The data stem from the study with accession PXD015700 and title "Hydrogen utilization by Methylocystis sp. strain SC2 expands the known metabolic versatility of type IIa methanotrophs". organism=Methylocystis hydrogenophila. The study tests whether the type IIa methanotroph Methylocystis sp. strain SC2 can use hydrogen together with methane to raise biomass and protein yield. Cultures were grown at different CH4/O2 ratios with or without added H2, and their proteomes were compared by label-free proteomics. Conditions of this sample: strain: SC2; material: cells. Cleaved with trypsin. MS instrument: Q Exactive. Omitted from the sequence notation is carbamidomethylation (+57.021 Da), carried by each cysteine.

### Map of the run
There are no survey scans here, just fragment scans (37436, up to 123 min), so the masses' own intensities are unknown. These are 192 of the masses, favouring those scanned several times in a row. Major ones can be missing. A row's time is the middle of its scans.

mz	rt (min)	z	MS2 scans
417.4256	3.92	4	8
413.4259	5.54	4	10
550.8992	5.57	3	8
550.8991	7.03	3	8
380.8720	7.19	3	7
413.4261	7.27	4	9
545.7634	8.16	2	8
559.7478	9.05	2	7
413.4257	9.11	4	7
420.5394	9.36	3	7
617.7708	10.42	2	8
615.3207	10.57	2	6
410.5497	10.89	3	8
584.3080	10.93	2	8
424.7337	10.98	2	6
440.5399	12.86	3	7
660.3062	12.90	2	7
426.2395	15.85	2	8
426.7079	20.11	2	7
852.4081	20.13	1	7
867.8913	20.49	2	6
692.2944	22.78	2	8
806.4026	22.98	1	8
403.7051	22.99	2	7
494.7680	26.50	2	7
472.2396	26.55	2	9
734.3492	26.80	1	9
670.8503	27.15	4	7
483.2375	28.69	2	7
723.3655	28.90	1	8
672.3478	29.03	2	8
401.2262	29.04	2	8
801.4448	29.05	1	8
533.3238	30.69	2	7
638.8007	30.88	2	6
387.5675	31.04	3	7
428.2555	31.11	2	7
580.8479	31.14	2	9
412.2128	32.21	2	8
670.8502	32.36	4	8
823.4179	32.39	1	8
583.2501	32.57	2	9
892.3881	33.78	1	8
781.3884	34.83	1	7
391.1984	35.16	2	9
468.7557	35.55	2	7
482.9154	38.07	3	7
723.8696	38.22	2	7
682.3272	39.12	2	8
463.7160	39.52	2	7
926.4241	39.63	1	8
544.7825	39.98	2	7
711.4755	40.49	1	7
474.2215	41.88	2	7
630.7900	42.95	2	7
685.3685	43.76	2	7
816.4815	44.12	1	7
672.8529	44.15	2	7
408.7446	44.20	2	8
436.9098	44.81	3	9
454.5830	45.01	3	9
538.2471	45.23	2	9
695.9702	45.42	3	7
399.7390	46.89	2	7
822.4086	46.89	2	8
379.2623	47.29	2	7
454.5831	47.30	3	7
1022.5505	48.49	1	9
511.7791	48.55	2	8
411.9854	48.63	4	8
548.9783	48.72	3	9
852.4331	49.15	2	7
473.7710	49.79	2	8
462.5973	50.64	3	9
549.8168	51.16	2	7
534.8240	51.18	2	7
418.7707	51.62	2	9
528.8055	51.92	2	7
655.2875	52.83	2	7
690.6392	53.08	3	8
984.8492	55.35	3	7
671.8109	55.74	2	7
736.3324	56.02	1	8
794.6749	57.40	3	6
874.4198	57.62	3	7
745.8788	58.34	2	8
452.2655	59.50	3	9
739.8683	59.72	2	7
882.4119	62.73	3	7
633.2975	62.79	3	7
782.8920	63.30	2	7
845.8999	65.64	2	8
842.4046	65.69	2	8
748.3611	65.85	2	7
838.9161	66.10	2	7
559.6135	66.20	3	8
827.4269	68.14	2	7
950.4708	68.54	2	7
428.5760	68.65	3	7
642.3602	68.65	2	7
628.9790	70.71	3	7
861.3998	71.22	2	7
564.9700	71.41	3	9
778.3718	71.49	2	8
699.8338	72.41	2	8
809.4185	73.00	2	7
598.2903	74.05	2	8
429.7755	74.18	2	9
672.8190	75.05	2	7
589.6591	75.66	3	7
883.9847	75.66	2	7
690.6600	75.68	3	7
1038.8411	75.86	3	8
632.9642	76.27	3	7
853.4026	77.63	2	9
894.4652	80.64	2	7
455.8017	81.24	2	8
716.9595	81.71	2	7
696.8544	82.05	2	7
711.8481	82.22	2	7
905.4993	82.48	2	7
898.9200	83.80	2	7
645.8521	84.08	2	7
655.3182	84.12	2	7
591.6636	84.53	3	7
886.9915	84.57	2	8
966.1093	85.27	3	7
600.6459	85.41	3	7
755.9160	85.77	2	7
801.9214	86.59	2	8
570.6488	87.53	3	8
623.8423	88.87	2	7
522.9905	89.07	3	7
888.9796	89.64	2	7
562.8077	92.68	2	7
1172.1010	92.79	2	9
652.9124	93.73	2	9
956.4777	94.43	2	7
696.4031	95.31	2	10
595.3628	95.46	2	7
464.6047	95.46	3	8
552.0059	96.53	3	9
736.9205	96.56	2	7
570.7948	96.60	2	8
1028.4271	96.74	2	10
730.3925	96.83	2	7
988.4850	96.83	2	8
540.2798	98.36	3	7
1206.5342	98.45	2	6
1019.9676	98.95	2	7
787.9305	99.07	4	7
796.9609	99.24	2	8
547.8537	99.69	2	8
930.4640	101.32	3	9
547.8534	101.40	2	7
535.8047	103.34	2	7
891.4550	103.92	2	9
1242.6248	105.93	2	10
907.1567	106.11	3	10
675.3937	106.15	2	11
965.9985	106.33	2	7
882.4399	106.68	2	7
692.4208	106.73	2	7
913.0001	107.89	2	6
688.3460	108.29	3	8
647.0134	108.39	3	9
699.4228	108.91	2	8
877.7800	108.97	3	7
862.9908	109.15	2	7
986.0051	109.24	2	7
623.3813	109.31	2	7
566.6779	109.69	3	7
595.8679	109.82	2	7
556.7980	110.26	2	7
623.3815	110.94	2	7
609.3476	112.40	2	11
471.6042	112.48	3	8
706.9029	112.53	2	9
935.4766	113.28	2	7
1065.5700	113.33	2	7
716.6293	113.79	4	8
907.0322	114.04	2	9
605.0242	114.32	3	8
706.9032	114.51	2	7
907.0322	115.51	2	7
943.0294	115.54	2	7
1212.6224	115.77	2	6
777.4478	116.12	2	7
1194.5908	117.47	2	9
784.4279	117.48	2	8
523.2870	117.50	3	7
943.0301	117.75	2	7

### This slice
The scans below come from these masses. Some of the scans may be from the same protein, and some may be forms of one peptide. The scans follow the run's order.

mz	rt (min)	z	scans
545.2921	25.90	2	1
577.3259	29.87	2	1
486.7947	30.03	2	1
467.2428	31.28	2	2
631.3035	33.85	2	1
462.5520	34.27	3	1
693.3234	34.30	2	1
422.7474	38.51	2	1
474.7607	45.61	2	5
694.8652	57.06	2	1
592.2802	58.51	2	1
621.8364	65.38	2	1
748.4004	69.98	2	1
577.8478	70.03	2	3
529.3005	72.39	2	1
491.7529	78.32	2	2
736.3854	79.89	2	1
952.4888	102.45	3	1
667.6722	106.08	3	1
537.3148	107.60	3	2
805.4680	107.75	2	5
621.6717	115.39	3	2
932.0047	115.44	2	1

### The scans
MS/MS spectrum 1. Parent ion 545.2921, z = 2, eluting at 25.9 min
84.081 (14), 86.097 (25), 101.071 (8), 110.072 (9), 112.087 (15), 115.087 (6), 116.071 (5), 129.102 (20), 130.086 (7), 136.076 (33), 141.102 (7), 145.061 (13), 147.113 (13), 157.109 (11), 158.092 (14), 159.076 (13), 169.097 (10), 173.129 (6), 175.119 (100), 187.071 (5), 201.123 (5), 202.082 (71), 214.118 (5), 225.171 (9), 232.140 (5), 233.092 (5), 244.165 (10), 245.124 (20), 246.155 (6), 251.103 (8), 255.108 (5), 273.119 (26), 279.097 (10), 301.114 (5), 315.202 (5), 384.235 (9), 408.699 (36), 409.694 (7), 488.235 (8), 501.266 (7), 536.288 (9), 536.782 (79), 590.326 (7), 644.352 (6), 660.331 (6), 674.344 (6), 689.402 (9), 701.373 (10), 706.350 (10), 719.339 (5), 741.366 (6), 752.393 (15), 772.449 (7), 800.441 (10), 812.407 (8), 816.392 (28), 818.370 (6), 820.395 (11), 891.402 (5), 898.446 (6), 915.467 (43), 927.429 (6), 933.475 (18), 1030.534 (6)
Assignment: RINPYGVDR (99%)
From: GSCFA domain-containing protein (F7D13_04250, A0ABX6EFW1, Methylocystis rosea)
Interpreted peaks:
175.12 y1+
536.78 precursor-NH3++
915.47 b8+
136.08 Y immonium
273.12 y2-NH3+
86.10 L/I immonium
933.48 y8+
112.09 R-NH3 immonium
158.09 y1-NH3+
157.11 y1-H2O+
820.40 y7+
706.35 y6+
701.37 b6+
800.44 b7+
384.24 b3+
536.29 precursor-H2O++
772.45 a7+
898.45 b8-NH3+
644.35 b5+
232.14 b4-H2O++

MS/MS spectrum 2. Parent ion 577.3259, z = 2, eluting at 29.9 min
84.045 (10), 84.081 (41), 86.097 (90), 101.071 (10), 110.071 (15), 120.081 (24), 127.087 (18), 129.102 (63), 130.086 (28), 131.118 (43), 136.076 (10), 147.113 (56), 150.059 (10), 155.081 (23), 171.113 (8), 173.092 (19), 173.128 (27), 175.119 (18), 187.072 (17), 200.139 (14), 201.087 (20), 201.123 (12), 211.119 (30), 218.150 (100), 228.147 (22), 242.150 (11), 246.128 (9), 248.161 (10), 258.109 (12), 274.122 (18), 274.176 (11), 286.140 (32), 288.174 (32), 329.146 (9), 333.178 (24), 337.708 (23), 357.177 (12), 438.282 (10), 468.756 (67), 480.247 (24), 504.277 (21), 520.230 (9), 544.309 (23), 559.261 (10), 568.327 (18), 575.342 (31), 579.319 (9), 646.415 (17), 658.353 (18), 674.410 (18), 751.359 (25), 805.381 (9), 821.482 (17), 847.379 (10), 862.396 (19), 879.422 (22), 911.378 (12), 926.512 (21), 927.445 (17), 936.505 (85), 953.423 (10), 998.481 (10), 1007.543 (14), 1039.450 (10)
Assignment: ARPLHVFDAK (99%)
From: Phenylalanine--tRNA ligase beta subunit (pheT, A0A3G8M413, Methylocystis rosea)
Interpreted peaks:
218.15 y2+
86.10 L/I immonium
936.51 b8+
468.76 b8++
129.10 y1-H2O+
147.11 y1+
84.08 K-NH3 immonium
288.17 b5++
575.34 b5+
211.12 b2-NH3+
130.09 y1-NH3+
120.08 F immonium
333.18 y3+
480.25 y4+
337.71 b6++
228.15 b2+
926.51 y8+
504.28 b9++
674.41 b6+
568.33 precursor-H2O++
821.48 b7+
187.07 internal DA
646.42 a6+
110.07 H immonium
1007.54 b9+
200.14 y2-H2O+
201.12 y2-NH3+
438.28 b4+
579.32 y5+

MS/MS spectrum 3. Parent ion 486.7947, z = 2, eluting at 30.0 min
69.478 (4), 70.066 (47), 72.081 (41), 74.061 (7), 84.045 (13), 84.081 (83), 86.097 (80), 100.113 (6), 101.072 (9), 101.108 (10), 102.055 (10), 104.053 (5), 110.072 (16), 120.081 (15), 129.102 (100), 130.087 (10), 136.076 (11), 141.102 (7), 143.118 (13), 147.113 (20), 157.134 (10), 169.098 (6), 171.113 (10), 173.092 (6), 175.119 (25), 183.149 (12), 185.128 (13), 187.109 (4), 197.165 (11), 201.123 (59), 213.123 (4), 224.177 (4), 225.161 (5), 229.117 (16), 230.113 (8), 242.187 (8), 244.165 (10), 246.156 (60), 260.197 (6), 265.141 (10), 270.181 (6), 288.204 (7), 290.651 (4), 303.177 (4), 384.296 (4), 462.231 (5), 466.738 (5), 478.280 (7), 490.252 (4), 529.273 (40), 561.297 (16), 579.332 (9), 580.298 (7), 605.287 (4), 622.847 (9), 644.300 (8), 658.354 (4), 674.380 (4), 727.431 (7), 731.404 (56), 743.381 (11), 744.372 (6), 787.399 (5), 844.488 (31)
Assignment: KLGIVTDAR (99%)
From: Phenylalanine--tRNA ligase beta subunit (pheT, A0A3G8M413, Methylocystis rosea)
Interpreted peaks:
84.08 K-NH3 immonium
86.10 L/I immonium
246.16 y2+
731.40 y7+
72.08 V immonium
844.49 y8+
175.12 y1+
561.30 y5+
101.11 a1+
242.19 b2+
478.28 precursor-NH3++
727.43 b7+
74.06 T immonium
270.18 internal GIV
462.23 y4+
225.16 b2-NH3+
674.38 y6+
224.18 b2-H2O+

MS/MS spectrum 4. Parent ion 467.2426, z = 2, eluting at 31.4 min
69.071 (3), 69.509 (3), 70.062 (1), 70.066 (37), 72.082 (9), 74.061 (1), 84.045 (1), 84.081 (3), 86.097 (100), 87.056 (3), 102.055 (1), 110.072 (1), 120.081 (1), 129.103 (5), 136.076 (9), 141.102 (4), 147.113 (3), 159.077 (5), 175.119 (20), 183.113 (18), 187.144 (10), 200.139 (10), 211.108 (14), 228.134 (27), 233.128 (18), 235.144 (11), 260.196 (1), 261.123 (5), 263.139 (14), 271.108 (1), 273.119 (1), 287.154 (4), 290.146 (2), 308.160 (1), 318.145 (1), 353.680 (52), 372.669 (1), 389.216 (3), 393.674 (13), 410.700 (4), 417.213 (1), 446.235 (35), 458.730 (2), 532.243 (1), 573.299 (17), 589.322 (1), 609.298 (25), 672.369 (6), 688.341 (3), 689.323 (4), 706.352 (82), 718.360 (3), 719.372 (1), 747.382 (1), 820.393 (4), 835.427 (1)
Compared with scan 1, this peptide measures about 156.10 Da lighter. Recurring here: scan 1's y1+, y6+ and y7+. Moved by the same mass: that scan's b3+ to 228.13 (b2+ here).
Assignment: INPYGVDR (99%)
From: GSCFA domain-containing protein (F7D13_04250, A0ABX6EFW1, Methylocystis rosea)
Interpreted peaks:
86.10 L/I immonium
706.35 y6+
353.68 y6++
70.07 P immonium
446.24 y4+
228.13 b2+
609.30 y5+
175.12 y1+
233.13 internal PY-CO
211.11 b2-NH3+
200.14 a2+
72.08 V immonium
136.08 Y immonium
261.12 internal PY
820.39 y7+
689.32 y6-NH3+
410.70 y7++
389.22 y3+
87.06 N immonium
688.34 y6-H2O+
458.73 precursor-NH3++
290.15 y2+
318.15 internal PYG
417.21 internal PYGV
308.16 b3-NH3+
273.12 y2-NH3+
532.24 internal PYGVD

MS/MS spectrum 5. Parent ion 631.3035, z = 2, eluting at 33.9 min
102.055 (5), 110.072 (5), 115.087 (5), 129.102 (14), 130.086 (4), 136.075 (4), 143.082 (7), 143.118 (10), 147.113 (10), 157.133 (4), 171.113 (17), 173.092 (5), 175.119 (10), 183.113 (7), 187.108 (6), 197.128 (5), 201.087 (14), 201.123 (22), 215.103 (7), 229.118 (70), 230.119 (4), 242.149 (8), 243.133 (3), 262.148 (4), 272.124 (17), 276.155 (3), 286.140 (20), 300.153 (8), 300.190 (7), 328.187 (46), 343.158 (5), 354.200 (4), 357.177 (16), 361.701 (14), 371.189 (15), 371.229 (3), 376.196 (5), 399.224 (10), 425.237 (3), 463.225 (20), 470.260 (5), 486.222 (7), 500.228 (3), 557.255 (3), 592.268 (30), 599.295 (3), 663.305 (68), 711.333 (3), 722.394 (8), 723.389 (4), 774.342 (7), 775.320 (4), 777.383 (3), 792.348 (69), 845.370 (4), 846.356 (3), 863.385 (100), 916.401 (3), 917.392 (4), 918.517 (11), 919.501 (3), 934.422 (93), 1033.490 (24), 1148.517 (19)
Assignment: IDVAAEAESNSR (99%)
From: GSCFA domain-containing protein (F7D13_04250, A0ABX6EFW1, Methylocystis rosea)
Interpreted peaks:
863.39 y8+
934.42 y9+
229.12 b2+
792.35 y7+
663.31 y6+
328.19 b3+
592.27 y5+
1033.49 y10+
201.12 a2+
286.14 internal DVA
463.23 y4+
1148.52 y11+
171.11 internal VA
272.12 internal AAE
357.18 internal DVAA
201.09 internal AE
143.12 internal VA-CO
175.12 y1+
399.22 b4+
242.15 internal VAA
215.10 internal DV
143.08 internal AA
774.34 y7-H2O+
300.19 a3+
187.11 internal DV-CO
376.20 y3+
470.26 b5+
343.16 internal AAEA
173.09 internal AE-CO
115.09 internal AA-CO
102.06 E immonium
262.15 y2+
845.37 y8-H2O+
917.39 y9-NH3+
775.32 y7-NH3+
846.36 y8-NH3+
371.23 a4+

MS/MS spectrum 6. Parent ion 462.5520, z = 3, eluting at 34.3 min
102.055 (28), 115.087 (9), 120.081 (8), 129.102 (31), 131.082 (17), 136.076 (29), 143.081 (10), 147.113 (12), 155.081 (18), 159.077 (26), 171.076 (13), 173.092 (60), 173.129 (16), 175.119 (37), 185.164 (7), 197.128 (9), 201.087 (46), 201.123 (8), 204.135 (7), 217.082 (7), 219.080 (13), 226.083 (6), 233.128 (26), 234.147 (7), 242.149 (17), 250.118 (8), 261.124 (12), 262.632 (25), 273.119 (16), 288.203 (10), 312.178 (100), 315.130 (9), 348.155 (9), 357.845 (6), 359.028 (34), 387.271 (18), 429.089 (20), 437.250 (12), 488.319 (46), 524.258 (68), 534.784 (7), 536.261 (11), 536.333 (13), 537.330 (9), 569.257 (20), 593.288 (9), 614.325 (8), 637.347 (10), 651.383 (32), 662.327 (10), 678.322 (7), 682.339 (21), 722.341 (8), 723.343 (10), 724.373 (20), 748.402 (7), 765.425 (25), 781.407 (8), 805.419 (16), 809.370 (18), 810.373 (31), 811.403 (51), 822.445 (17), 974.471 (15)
Assignment: AENPYSSLPDHR (99%)
From: GSCFA domain-containing protein (F7D13_04250, A0ABX6EFW1, Methylocystis rosea)
Interpreted peaks:
312.18 y2+
524.26 y4+
173.09 a2+
811.40 y7+
201.09 b2+
175.12 y1+
136.08 Y immonium
102.06 E immonium
262.63 y4++
724.37 y6+
974.47 y8+
536.26 y9++
637.35 y5+
348.16 internal PYS
593.29 y10++
315.13 b3+
357.85 y9+++
Likely also present: TGNYTVLR, 2+, precursor 462.25. Ions: b2+ 159.08, b3+ 273.12, y2+ 288.20, y3+ 387.27, y4+ 488.32, y5+ 651.38, y6+ 765.43, y7+ 822.45

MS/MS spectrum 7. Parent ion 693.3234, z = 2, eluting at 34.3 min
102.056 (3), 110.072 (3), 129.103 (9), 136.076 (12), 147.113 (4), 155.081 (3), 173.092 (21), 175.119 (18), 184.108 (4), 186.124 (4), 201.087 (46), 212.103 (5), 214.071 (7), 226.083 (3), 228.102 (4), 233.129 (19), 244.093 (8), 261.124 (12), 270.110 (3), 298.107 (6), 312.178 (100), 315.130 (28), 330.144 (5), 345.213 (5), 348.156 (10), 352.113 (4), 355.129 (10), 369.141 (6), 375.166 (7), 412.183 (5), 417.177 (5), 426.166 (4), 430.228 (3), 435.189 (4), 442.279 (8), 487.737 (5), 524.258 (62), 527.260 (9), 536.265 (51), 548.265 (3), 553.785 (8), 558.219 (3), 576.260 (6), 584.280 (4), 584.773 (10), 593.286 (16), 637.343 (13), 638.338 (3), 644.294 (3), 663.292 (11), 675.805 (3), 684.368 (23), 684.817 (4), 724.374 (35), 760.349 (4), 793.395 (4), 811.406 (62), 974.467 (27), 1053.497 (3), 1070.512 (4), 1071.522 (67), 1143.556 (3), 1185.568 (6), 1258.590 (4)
Same neutral mass as scan 6, at another charge and at about the same time. Shared peaks include scan 6's y2+, y4+, y5+, y6+, y7+, y8+, y9++ and y10++.
Assignment: AENPYSSLPDHR (99%)
From: GSCFA domain-containing protein (F7D13_04250, A0ABX6EFW1, Methylocystis rosea)
Interpreted peaks:
312.18 y2+
1071.52 y9+
811.41 y7+
524.26 y4+
536.27 y9++
201.09 b2+
724.37 y6+
315.13 b3+
974.47 y8+
173.09 a2+
233.13 internal PY-CO
175.12 y1+
593.29 y10++
637.34 y5+
261.12 internal PY
136.08 Y immonium
348.16 internal PYS
584.77 y10-NH3++
527.26 y9-H2O++
244.09 internal EN
375.17 internal NPY
298.11 b3-NH3+
1185.57 y10+
487.74 y8++
330.14 internal PYS-H2O
212.10 internal NP
412.18 b4+
793.40 y7-H2O+
435.19 internal PYSS
584.28 y10-H2O++
184.11 internal NP-CO
684.82 precursor-NH3++
558.22 b5-NH3+
226.08 internal EN-H2O
102.06 E immonium
110.07 H immonium

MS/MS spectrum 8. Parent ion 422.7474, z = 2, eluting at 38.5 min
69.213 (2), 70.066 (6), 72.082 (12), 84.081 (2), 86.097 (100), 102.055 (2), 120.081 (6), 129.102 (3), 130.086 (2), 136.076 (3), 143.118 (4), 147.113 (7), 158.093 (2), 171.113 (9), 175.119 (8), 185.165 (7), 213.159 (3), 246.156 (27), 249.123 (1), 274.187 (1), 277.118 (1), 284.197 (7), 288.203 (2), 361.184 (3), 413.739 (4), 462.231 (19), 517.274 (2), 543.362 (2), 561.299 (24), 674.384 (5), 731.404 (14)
Against scan 3, this peptide measures about 128.09 Da lighter. Recurring here: that scan's y1+, y2+, y4+, y5+, y6+ and y7+.
Assignment: LGIVTDAR (99%)
From: Phenylalanine--tRNA ligase beta subunit (pheT, A0A3G8M413, Methylocystis rosea)
Interpreted peaks:
86.10 L/I immonium
246.16 y2+
561.30 y5+
462.23 y4+
731.40 y7+
72.08 V immonium
171.11 b2+
175.12 y1+
185.17 internal IV-CO
284.20 b3+
674.38 y6+
143.12 a2+
413.74 precursor-H2O++
213.16 internal IV
361.18 y3+
158.09 y1-NH3+

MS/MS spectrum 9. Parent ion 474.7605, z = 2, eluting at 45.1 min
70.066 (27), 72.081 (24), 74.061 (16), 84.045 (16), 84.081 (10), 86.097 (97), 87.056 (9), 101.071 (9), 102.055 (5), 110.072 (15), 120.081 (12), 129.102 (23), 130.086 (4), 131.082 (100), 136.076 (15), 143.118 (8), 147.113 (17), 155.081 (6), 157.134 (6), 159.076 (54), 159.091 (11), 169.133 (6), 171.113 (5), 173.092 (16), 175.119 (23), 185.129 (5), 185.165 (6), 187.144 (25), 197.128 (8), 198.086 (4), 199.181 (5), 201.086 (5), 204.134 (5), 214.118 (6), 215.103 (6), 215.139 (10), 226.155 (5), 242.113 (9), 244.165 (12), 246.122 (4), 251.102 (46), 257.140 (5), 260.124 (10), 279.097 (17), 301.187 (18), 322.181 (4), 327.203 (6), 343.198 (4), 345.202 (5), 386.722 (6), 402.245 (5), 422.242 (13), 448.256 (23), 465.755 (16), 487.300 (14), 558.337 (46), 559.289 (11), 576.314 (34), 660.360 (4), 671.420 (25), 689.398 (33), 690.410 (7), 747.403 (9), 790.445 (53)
Assignment: SATLQFGPK (99%)
From: Phenylalanine--tRNA ligase beta subunit (pheT, A0A3G8M413, Methylocystis rosea)
Interpreted peaks:
131.08 a2+
86.10 L/I immonium
159.08 b2+
790.45 y7+
576.31 y5+
689.40 y6+
70.07 P immonium
187.14 internal TL-CO
448.26 y4+
129.10 y1-H2O+
301.19 y3+
147.11 y1+
74.06 T immonium
465.76 precursor-H2O++
173.09 internal AT
84.05 Q-NH3 immonium
422.24 y8-H2O++
244.17 y2+
120.08 F immonium
559.29 y5-NH3+
215.14 internal TL
260.12 b3+
84.08 K-NH3 immonium
101.07 Q immonium
242.11 b3-H2O+
197.13 internal TL-H2O
155.08 internal GP
386.72 y7-H2O++
226.16 y2-H2O+
345.20 y6++
343.20 internal TLQ
130.09 y1-NH3+

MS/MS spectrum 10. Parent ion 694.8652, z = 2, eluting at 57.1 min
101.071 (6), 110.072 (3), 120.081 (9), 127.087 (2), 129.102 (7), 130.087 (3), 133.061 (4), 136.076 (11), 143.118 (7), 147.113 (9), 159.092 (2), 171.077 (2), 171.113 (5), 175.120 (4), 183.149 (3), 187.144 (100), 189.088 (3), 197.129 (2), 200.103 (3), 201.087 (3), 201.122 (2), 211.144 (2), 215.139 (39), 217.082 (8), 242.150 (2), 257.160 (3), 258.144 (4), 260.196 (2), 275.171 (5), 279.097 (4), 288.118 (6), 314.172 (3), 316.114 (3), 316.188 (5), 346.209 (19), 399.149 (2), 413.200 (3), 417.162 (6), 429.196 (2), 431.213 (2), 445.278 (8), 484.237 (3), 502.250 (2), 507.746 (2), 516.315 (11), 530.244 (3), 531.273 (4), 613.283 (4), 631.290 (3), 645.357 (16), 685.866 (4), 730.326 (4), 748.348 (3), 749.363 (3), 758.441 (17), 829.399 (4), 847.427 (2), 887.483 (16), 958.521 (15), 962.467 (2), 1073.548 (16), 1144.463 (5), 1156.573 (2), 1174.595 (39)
Assignment: TLTDAEIEAVAQK (99%)
From: Phenylalanine--tRNA ligase beta subunit (pheT, A0A3G8M413, Methylocystis rosea)
Interpreted peaks:
187.14 a2+
1174.60 y11+
215.14 b2+
346.21 y3+
758.44 y7+
645.36 y6+
887.48 y8+
1073.55 y10+
958.52 y9+
516.32 y5+
147.11 y1+
217.08 internal TD
445.28 y4+
143.12 internal AV-CO
129.10 y1-H2O+
417.16 internal TDAE
101.07 Q immonium
288.12 internal TDA
275.17 y2+
171.11 internal AV
316.19 b3+
685.87 precursor-H2O++
613.28 b6-H2O+
258.14 y2-NH3+
201.09 internal AE
484.24 b5-H2O+
413.20 b4-H2O+
130.09 y1-NH3+
200.10 internal AQ
189.09 internal TD-CO
314.17 internal AEI
631.29 b6+
257.16 y2-H2O+
316.11 internal DAE
502.25 b5+
431.21 b4+
429.20 internal DAEI
242.15 internal AVA
197.13 b2-H2O+

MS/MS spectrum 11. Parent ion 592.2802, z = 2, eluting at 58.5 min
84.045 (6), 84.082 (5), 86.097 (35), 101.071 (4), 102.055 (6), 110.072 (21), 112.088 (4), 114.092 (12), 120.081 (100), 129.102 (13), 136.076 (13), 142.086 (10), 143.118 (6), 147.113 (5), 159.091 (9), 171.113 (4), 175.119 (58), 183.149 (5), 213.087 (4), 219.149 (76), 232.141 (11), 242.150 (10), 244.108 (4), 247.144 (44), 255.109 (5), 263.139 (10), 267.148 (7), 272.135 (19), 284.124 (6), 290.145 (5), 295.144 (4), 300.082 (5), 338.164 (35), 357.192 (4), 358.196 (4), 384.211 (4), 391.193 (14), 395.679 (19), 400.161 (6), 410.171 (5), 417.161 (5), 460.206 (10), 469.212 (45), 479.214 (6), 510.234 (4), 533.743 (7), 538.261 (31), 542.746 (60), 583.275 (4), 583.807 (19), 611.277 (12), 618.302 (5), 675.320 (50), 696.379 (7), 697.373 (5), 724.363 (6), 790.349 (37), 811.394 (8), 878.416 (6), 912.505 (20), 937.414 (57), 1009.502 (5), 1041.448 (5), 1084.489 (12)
Assignment: VFFDHFTDR (99%)
From: GSCFA domain-containing protein (F7D13_04250, A0ABX6EFW1, Methylocystis rosea)
Interpreted peaks:
120.08 F immonium
219.15 a2+
542.75 y8++
175.12 y1+
937.41 y7+
675.32 y5+
469.21 y7++
247.14 b2+
790.35 y6+
338.16 y5++
538.26 y4+
110.07 H immonium
272.14 y2-H2O+
395.68 y6++
391.19 y3+
1084.49 y8+
460.21 y7-H2O++
533.74 y8-H2O++
267.15 internal FF-CO
400.16 internal FDH
410.17 internal FFD
290.15 y2+
583.28 precursor-H2O++
112.09 R-NH3 immonium
295.14 internal FF

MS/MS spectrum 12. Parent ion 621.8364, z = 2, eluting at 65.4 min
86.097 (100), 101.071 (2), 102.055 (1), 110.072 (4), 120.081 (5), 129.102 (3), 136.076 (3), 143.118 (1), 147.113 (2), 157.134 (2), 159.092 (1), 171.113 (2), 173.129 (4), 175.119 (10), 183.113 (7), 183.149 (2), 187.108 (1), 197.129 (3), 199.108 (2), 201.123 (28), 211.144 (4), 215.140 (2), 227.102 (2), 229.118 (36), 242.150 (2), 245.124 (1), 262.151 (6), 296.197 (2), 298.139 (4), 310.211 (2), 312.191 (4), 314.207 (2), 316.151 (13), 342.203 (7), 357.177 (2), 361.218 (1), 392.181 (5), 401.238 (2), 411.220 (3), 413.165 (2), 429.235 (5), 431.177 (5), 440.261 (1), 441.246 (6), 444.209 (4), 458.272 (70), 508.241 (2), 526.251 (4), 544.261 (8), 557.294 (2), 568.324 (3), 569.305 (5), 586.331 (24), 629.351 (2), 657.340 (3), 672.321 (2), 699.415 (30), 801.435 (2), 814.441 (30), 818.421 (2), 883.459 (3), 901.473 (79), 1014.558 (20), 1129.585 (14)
Assignment: LDISDLQPVSR (99%)
From: Phenylalanine--tRNA ligase beta subunit (pheT, A0A3G8M413, Methylocystis rosea)
Interpreted peaks:
86.10 L/I immonium
901.47 y8+
458.27 y4+
229.12 b2+
814.44 y7+
699.42 y6+
201.12 a2+
586.33 y5+
1014.56 y9+
1129.59 y10+
316.15 internal DIS
175.12 y1+
544.26 b5+
342.20 b3+
262.15 y2+
441.25 y4-NH3+
429.24 b4+
569.31 y5-NH3+
431.18 internal DISD
526.25 b5-H2O+
298.14 internal DIS-H2O
444.21 internal SDLQ
411.22 b4-H2O+
568.32 y5-H2O+
883.46 y8-H2O+
657.34 b6+
197.13 internal PV
242.15 internal LQ
401.24 a4+
314.21 a3+
101.07 Q immonium
357.18 internal DLQ
629.35 a6+
361.22 y3+
187.11 internal VS
440.26 y4-H2O+
245.12 y2-NH3+

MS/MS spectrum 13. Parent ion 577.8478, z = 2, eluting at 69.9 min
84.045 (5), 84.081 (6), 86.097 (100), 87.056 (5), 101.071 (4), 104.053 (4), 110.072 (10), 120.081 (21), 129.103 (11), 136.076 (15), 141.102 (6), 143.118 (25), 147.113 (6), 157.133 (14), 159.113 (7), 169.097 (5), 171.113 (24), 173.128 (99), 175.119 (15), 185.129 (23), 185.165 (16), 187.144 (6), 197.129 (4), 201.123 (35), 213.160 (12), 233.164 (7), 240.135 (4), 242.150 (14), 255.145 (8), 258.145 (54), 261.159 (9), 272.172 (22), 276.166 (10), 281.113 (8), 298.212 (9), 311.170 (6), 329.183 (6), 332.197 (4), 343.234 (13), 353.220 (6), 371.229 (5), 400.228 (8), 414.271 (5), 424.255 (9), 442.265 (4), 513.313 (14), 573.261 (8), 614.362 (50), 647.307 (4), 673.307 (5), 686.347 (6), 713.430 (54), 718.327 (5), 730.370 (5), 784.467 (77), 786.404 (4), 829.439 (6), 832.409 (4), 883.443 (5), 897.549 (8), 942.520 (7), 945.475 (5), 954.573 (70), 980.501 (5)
Assignment: SIGLAVTLQPR (99%)
From: Phenylalanine--tRNA ligase beta subunit (pheT, A0A3G8M413, Methylocystis rosea)
Interpreted peaks:
86.10 L/I immonium
173.13 a2+
784.47 y7+
954.57 y9+
258.15 b3+
713.43 y6+
614.36 y5+
201.12 b2+
143.12 internal IG-CO
171.11 internal IG
185.13 internal LA
272.17 y2+
175.12 y1+
157.13 internal LA-CO
242.15 internal LQ
513.31 y4+
343.23 a4+
424.26 b5-H2O+
400.23 y3+
255.15 y2-NH3+
897.55 y8+
353.22 b4-H2O+
371.23 b4+
414.27 a5+
84.05 Q-NH3 immonium
101.07 Q immonium
240.14 b3-H2O+
442.27 b5+

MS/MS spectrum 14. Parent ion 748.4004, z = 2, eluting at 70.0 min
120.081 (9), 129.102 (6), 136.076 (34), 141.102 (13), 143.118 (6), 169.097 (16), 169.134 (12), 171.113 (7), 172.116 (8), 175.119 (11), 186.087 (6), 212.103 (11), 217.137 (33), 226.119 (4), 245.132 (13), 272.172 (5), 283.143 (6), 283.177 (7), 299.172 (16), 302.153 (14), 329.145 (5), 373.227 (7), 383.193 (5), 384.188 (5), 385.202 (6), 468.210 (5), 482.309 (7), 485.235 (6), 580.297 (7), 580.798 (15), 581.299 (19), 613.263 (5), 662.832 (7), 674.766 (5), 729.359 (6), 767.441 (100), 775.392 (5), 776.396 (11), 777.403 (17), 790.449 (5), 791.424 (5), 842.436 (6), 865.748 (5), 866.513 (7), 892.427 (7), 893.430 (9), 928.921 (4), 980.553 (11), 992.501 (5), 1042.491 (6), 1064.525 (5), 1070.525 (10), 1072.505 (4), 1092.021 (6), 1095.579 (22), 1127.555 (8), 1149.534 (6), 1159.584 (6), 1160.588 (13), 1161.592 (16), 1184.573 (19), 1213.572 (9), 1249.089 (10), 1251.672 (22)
Assignment: MIGVDNVPSTPLPR (99%)
From: Phenylalanine--tRNA ligase beta subunit (pheT, A0A3G8M413, Methylocystis rosea)
Interpreted peaks:
767.44 y7+
217.14 a2+
1251.67 y12+
1095.58 y10+
302.15 b3+
245.13 b2+
980.55 y9+
175.12 y1+
482.31 y4+
866.51 y8+
729.36 b7+
272.17 y2+
383.19 internal PSTP
329.15 internal VDN
613.26 b6-NH3+

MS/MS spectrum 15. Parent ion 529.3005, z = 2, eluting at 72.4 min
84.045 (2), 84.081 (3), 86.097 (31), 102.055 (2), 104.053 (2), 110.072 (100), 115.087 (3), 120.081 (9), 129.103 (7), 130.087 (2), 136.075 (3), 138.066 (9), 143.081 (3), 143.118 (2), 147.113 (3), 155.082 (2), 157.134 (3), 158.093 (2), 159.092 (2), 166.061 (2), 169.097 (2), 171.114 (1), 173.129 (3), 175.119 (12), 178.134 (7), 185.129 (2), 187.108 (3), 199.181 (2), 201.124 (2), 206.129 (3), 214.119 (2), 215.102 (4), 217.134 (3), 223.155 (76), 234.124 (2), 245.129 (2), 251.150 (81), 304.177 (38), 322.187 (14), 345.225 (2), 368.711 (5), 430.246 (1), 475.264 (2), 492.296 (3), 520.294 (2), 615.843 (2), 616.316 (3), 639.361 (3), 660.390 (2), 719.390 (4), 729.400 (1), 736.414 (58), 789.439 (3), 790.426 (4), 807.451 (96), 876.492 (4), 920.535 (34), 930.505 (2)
Assignment: HLAPFFGLR (99%)
From: Phenylalanine--tRNA ligase beta subunit (pheT, A0A3G8M413, Methylocystis rosea)
Interpreted peaks:
110.07 H immonium
807.45 y7+
251.15 b2+
223.16 a2+
736.41 y6+
304.18 b3-H2O+
920.54 y8+
86.10 L/I immonium
322.19 b3+
175.12 y1+
120.08 F immonium
368.71 y6++
790.43 y7-NH3+
719.39 y6-NH3+
492.30 y4+
157.13 internal LA-CO
639.36 y5+
217.13 internal PF-CO
520.29 precursor-H2O++
245.13 internal PF
345.23 y3+
169.10 internal AP
475.26 y4-NH3+
185.13 internal LA
158.09 y1-NH3+
143.12 internal GL-CO
171.11 internal GL

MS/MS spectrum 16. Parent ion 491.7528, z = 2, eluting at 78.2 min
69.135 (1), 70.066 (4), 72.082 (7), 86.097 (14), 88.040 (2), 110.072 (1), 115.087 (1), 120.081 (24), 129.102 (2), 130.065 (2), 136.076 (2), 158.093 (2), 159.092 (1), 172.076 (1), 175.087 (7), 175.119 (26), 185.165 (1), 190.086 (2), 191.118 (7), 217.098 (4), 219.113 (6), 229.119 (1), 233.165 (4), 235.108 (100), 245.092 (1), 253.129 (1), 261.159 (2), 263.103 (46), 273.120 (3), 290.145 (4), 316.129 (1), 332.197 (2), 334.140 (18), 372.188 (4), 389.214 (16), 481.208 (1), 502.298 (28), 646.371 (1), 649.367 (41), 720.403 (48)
Assignment: DFAFIVDR (60%) / DFAFLVDR (35%)
Mass alone cannot separate the I and L versions.
From: Phenylalanine--tRNA ligase beta subunit (pheT, A0A3G8M413, Methylocystis rosea)
Interpreted peaks under the best match:
235.11 a2+
720.40 y6+
263.10 b2+
649.37 y5+
502.30 y4+
175.12 y1+
120.08 F immonium
334.14 b3+
389.21 y3+
86.10 L/I immonium
72.08 V immonium
191.12 internal FA-CO
219.11 internal FA
290.15 y2+
372.19 y3-NH3+
233.17 internal FI-CO
273.12 y2-NH3+
332.20 internal AFI
261.16 internal FI
88.04 a1+
158.09 y1-NH3+
245.09 b2-H2O+
481.21 b4+
316.13 b3-H2O+

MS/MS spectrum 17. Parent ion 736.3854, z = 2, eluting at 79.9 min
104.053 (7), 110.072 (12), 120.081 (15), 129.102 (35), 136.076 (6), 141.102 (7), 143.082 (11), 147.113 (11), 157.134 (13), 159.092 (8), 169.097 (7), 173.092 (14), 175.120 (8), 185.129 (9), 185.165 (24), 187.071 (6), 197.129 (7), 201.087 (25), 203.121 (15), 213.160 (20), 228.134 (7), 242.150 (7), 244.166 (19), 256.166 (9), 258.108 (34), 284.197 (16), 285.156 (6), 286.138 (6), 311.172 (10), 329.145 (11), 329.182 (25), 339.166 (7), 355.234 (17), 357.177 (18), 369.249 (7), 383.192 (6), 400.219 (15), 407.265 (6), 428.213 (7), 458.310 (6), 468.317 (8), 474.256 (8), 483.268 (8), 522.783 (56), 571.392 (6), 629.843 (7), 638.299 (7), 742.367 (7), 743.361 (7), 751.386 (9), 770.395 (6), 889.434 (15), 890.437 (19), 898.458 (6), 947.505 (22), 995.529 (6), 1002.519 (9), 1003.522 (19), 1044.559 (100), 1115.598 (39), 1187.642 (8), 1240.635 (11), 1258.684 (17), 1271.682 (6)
Assignment: AEGVAPPVLTMMQK (99%)
From: Phenylalanine--tRNA ligase beta subunit (pheT, A0A3G8M413, Methylocystis rosea)
Interpreted peaks:
1044.56 y9+
522.78 y9++
1115.60 y10+
129.10 y1-H2O+
258.11 b3+
201.09 b2+
329.18 a4+
185.17 internal VL-CO
947.51 y8+
213.16 internal VL
357.18 b4+
400.22 a5+
173.09 a2+
147.11 y1+
751.39 y6+
474.26 y8++
339.17 b4-H2O+
638.30 y5+
169.10 internal AP
141.10 internal AP-CO
104.05 M immonium
228.13 internal GVA
428.21 b5+
197.13 internal PV
407.27 internal PPVL
1271.68 y12+
286.14 internal EGV
187.07 internal EG

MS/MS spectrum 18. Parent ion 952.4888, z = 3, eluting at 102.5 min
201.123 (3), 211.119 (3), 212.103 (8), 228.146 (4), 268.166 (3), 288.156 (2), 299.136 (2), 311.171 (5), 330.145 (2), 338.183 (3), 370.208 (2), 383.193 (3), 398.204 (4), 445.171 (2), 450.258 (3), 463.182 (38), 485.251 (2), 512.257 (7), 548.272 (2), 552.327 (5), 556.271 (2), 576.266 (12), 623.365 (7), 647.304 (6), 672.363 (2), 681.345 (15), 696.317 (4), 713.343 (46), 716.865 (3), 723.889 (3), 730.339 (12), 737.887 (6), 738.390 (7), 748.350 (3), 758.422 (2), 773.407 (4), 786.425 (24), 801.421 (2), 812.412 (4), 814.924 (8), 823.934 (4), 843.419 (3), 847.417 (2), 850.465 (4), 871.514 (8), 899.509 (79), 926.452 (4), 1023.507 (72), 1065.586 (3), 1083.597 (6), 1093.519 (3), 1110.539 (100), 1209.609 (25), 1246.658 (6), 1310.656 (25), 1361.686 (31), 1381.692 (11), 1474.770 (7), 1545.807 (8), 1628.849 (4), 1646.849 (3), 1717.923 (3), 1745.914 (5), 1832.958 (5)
Assignment: ARPNIAYLPSYDLATVSPNVPMFYR (99%)
From: GSCFA domain-containing protein (F7D13_04250, A0ABX6EFW1, Methylocystis rosea)
Interpreted peaks:
1110.54 y9+
899.51 b8+
1023.51 y8+
713.34 y5+
463.18 internal PSYD
1361.69 b12+
1310.66 y11+
1209.61 y10+
786.43 b7+
681.35 b12++
576.27 internal PSYDL
1381.69 y12+
1545.81 b14+
871.51 a8+
212.10 internal PN
814.92 b15-H2O++
623.37 b6+
512.26 y8++
738.39 b13++ M+1
1474.77 b13+
647.30 internal PSYDLA
1083.60 b10+
737.89 b13++
1246.66 b11+
1745.91 b16+
311.17 internal PNV
1832.96 b17+
552.33 b5+
812.41 y6+
1628.85 b15-H2O+
773.41 b14++
926.45 y7+
398.20 internal VSPN
823.93 b15++
228.15 b2+
696.32 y5-NH3+
450.26 b8++
201.12 internal TV
338.18 y2+
1065.59 b10-H2O+
1093.52 y9-NH3+
1646.85 b15+
211.12 b2-NH3+
1717.92 a16+
288.16 internal TVS
485.25 y3+
299.14 internal SPN

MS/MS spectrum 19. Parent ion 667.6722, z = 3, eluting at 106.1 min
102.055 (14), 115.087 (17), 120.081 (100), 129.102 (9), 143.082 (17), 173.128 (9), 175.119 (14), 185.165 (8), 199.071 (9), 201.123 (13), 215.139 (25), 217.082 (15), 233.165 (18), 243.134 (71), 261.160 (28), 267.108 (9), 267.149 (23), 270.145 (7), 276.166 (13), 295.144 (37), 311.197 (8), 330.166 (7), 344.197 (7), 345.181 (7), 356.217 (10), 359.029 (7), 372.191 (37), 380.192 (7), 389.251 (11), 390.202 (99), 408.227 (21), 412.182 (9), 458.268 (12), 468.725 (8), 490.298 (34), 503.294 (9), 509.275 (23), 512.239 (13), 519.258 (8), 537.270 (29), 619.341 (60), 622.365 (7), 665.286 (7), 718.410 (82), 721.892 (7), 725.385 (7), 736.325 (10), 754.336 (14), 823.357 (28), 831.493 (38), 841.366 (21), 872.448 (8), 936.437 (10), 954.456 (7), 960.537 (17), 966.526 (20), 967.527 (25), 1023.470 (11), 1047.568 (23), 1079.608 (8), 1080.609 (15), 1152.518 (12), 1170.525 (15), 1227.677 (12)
Assignment: EHLDTSASLSEIVETLTR (99%)
From: Phenylalanine--tRNA ligase beta subunit (pheT, A0A3G8M413, Methylocystis rosea)
Interpreted peaks:
718.41 y6+
619.34 y5+
831.49 y7+
490.30 y4+
823.36 b8-H2O+
1047.57 y9+
841.37 b8+
960.54 y8+
1170.53 b11+
175.12 y1+
754.34 b7+
102.06 a1+
276.17 y2+
512.24 b10-H2O++
1152.52 b11-H2O+
1023.47 b10-H2O+
389.25 y3+
736.33 b7-H2O+
936.44 b9-H2O+
412.18 b8-H2O++
267.11 b2+
468.73 b9-H2O++
665.29 b6-H2O+
954.46 b9+
380.19 b3+
330.17 internal LDT

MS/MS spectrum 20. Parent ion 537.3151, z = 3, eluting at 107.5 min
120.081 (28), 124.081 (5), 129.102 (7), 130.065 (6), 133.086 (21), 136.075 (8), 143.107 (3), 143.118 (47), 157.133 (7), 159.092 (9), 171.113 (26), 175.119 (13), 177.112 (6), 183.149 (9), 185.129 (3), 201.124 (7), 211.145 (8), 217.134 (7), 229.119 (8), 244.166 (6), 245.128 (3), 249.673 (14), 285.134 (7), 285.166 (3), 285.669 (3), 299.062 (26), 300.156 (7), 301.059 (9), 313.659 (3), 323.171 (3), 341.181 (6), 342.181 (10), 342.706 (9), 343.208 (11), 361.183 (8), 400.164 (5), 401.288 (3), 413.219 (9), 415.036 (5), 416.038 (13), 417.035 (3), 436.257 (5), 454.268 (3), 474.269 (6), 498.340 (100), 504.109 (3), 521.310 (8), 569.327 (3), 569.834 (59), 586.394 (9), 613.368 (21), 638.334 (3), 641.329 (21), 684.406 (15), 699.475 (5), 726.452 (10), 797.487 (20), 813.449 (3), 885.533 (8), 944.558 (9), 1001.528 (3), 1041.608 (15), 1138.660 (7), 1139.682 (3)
Assignment: AVTSLPPFALDPIIR (99%)
From: GSCFA domain-containing protein (F7D13_04250, A0ABX6EFW1, Methylocystis rosea)
Interpreted peaks:
498.34 y4+
569.83 y10++
143.12 a2+
120.08 F immonium
171.11 b2+
641.33 internal PPFALD
613.37 y5+
797.49 y7+
1041.61 y9+
249.67 y4++
175.12 y1+
342.18 internal PPF
726.45 y6+
944.56 y8+
183.15 internal LP-CO
413.22 internal PPFA
521.31 y9++
211.15 internal LP
229.12 internal LD
300.16 internal ALD
201.12 internal VT
157.13 internal AL-CO
217.13 internal PF-CO
1138.66 y10+
244.17 a3+
341.18 b4-H2O+
454.27 b5-H2O+
569.33 b6+
401.29 y3+
245.13 internal PF
813.45 b8+
185.13 internal AL

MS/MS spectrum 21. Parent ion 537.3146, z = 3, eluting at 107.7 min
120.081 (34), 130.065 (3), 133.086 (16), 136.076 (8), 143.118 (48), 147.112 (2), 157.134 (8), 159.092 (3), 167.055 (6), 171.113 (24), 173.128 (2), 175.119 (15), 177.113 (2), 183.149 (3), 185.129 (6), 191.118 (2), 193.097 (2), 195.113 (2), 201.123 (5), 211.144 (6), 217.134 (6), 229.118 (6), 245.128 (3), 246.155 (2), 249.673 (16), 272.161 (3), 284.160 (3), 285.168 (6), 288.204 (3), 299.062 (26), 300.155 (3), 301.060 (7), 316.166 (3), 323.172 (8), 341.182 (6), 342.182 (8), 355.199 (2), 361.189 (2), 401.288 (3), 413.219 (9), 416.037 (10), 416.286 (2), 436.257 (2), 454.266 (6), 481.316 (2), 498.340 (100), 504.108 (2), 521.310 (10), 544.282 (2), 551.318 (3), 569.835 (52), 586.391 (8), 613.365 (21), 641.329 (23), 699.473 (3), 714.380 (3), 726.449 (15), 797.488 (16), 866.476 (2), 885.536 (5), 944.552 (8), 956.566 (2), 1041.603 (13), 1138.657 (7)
The same precursor as scan 20 and at about the same time. Shared peaks include scan 20's y5+, y6+, y7+, y8+, y9+, y9++, y10+ and y10++.
Assignment: AVTSLPPFALDPIIR (99%)
From: GSCFA domain-containing protein (F7D13_04250, A0ABX6EFW1, Methylocystis rosea)
Interpreted peaks:
498.34 y4+
569.84 y10++
143.12 a2+
120.08 F immonium
171.11 b2+
641.33 internal PPFALD
613.37 y5+
797.49 y7+
249.67 y4++
175.12 y1+
726.45 y6+
1041.60 y9+
521.31 y9++
413.22 internal PPFA
944.55 y8+
342.18 internal PPF
157.13 internal AL-CO
1138.66 y10+
454.27 b5-H2O+
341.18 b4-H2O+
229.12 internal LD
211.14 internal LP
217.13 internal PF-CO
185.13 internal AL
201.12 internal VT
551.32 b6-H2O+
401.29 y3+
183.15 internal LP-CO
245.13 internal PF
288.20 y2+
316.17 internal PFA
300.16 internal ALD
272.16 b3+
481.32 y4-NH3+
866.48 b9-H2O+
173.13 internal VT-CO
195.11 internal PP

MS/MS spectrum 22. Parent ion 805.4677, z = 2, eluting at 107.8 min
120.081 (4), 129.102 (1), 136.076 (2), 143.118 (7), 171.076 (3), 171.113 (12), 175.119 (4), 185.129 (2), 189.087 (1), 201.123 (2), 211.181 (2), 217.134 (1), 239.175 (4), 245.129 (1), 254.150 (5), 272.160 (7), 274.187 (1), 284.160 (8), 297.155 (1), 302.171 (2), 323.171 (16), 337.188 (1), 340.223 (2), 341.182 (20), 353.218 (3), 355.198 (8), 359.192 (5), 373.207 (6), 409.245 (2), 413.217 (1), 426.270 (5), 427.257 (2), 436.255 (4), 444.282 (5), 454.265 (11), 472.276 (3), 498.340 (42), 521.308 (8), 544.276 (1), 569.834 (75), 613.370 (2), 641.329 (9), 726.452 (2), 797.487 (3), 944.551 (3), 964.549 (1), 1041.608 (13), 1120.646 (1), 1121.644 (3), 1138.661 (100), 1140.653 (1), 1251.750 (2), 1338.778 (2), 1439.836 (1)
The same neutral mass as scan 21, at another charge and at about the same time. Recurring here: that scan's y5+, y6+, y7+, y8+, y9+, y9++, y10+ and y10++.
Assignment: AVTSLPPFALDPIIR (99%)
From: GSCFA domain-containing protein (F7D13_04250, A0ABX6EFW1, Methylocystis rosea)
Interpreted peaks:
1138.66 y10+
569.83 y10++
498.34 y4+
341.18 b4-H2O+
1041.61 y9+
171.11 b2+
454.27 b5-H2O+
641.33 internal PPFALD
284.16 internal TSL-H2O
521.31 y9++
143.12 a2+
272.16 b3+
444.28 a5+
359.19 b4+
254.15 b3-H2O+
120.08 F immonium
175.12 y1+
944.55 y8+
797.49 y7+
472.28 b5+
171.08 internal TS-H2O
1121.64 y10-NH3+
613.37 y5+
726.45 y6+
302.17 internal TSL
185.13 internal AL
1251.75 y11+
201.12 internal VT
1338.78 y12+
1120.65 y10-H2O+
217.13 internal PF-CO
245.13 internal PF
1439.84 y13+
413.22 internal PPFA
544.28 internal PFALD
189.09 internal TS

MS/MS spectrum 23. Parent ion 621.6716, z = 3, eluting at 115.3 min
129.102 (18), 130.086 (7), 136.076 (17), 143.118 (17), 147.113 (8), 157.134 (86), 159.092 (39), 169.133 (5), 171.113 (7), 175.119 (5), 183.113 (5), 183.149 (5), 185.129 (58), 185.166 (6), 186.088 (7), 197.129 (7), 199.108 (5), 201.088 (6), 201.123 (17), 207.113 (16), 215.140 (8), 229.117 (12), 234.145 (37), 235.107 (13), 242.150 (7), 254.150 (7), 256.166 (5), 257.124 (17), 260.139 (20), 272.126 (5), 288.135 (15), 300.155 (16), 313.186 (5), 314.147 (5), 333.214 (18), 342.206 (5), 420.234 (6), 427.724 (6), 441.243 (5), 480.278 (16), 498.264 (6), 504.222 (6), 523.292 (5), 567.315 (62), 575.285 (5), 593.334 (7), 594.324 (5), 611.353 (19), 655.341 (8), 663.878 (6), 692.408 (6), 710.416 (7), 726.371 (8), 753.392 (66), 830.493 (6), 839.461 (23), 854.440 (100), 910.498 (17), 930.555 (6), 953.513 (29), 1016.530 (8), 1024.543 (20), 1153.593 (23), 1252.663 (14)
Assignment: ALAGQGLVEAVTWSFVSK (99%)
From: Phenylalanine--tRNA ligase beta subunit (pheT, A0A3G8M413, Methylocystis rosea)
Interpreted peaks:
854.44 y7+
157.13 a2+
753.39 y6+
567.32 y5+
185.13 b2+
159.09 W immonium
234.15 y2+
953.51 y8+
1153.59 y10+
839.46 b9+
1024.54 y9+
260.14 internal TW-CO
611.35 b7+
333.21 y3+
129.10 y1-H2O+
257.12 internal AGQ
143.12 internal GL-CO
910.50 b10+
201.12 internal VT
300.16 internal VEA
480.28 y4+
207.11 internal SF-CO
288.14 internal TW
1252.66 y11+
235.11 internal SF
229.12 internal VE
147.11 y1+
710.42 b8+
186.09 internal GQ
171.11 internal GL
593.33 b7-H2O+
242.15 internal LAG
130.09 y1-NH3+
498.26 b6+
427.72 y7++
201.09 internal EA
692.41 b8-H2O+
313.19 b4+
256.17 b3+
594.32 b7-NH3+
441.24 b5+
314.15 internal AGQG
183.11 internal VT-H2O

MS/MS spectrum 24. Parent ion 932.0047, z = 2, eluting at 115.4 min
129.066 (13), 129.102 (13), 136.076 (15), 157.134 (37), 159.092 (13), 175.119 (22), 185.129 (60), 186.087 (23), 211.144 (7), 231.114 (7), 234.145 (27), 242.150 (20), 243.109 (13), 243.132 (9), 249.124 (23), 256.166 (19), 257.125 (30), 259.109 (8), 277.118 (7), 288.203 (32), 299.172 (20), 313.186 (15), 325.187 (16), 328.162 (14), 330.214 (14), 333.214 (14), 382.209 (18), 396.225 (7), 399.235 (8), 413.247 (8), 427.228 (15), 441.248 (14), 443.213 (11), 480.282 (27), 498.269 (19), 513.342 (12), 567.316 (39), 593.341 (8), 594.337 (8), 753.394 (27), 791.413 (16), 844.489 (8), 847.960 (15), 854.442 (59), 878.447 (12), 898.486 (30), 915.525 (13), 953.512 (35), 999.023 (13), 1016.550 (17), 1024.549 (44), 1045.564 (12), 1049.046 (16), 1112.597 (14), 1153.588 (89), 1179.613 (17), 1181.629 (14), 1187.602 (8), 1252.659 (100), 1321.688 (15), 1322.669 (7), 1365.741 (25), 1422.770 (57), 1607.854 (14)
The same neutral mass as scan 23, at another charge and at about the same time. Recurring here: that scan's y4+, y5+, y6+, y7+, y8+, y9+, y10+ and y11+.
Assignment: ALAGQGLVEAVTWSFVSK (99%)
From: Phenylalanine--tRNA ligase beta subunit (pheT, A0A3G8M413, Methylocystis rosea)
Interpreted peaks:
1252.66 y11+
1153.59 y10+
185.13 b2+
854.44 y7+
1422.77 y13+
1024.55 y9+
567.32 y5+
157.13 a2+
953.51 y8+
257.13 internal AGQ
234.15 y2+
753.39 y6+
480.28 y4+
1365.74 y12+
186.09 internal GQ
299.17 internal QGL
242.15 internal LAG
498.27 b6+
256.17 b3+
313.19 b4+
333.21 y3+
1607.85 y15+
441.25 b5+
129.07 internal AG
129.10 y1-H2O+
243.11 internal GQG
159.09 W immonium
593.34 b7-H2O+

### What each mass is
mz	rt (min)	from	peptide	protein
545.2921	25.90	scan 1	RINPYGVDR	GSCFA domain-containing protein (A0ABX6EFW1)
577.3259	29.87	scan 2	ARPLHVFDAK	pheT
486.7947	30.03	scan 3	KLGIVTDAR	pheT
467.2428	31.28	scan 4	INPYGVDR	GSCFA domain-containing protein (A0ABX6EFW1)
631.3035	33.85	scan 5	IDVAAEAESNSR	GSCFA domain-containing protein (A0ABX6EFW1)
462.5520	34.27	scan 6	AENPYSSLPDHR	GSCFA domain-containing protein (A0ABX6EFW1)
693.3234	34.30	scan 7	AENPYSSLPDHR	GSCFA domain-containing protein (A0ABX6EFW1)
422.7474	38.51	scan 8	LGIVTDAR	pheT
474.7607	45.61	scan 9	SATLQFGPK	pheT
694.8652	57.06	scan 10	TLTDAEIEAVAQK	pheT
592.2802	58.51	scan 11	VFFDHFTDR	GSCFA domain-containing protein (A0ABX6EFW1)
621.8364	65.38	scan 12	LDISDLQPVSR	pheT
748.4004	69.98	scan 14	MIGVDNVPSTPLPR	pheT
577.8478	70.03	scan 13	SIGLAVTLQPR	pheT
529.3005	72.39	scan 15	HLAPFFGLR	pheT
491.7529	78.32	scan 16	DFAFIVDR (I or L uncertain)	pheT
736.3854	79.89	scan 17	AEGVAPPVLTMMQK	pheT
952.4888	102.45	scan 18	ARPNIAYLPSYDLATVSPNVPMFYR	GSCFA domain-containing protein (A0ABX6EFW1)
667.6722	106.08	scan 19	EHLDTSASLSEIVETLTR	pheT
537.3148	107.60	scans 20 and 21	AVTSLPPFALDPIIR	GSCFA domain-containing protein (A0ABX6EFW1)
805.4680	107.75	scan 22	AVTSLPPFALDPIIR	GSCFA domain-containing protein (A0ABX6EFW1)
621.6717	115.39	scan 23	ALAGQGLVEAVTWSFVSK	pheT
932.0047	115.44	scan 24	ALAGQGLVEAVTWSFVSK	pheT

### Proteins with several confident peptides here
- Scans 1, 4, 5, 6, 7, 11, 18, 20, 21 and 22: 7 peptides of GSCFA domain-containing protein (F7D13_04250, A0ABX6EFW1, Methylocystis rosea). These scans cover residues 2-13, 18-32, 271-295, 300-308, 312-320 and 332-343 of its 354 residues.
- Scans 2, 3, 8, 9, 10, 12, 13, 14, 15, 16, 17, 19, 23 and 24: 13 peptides of Phenylalanine--tRNA ligase beta subunit (pheT, A0A3G8M413, Methylocystis rosea). These scans cover residues 10-27, 216-224, 265-274, 353-361, 471-498, 506-523, 653-661, 708-726, 765-775 and 778-790 of its 805 residues.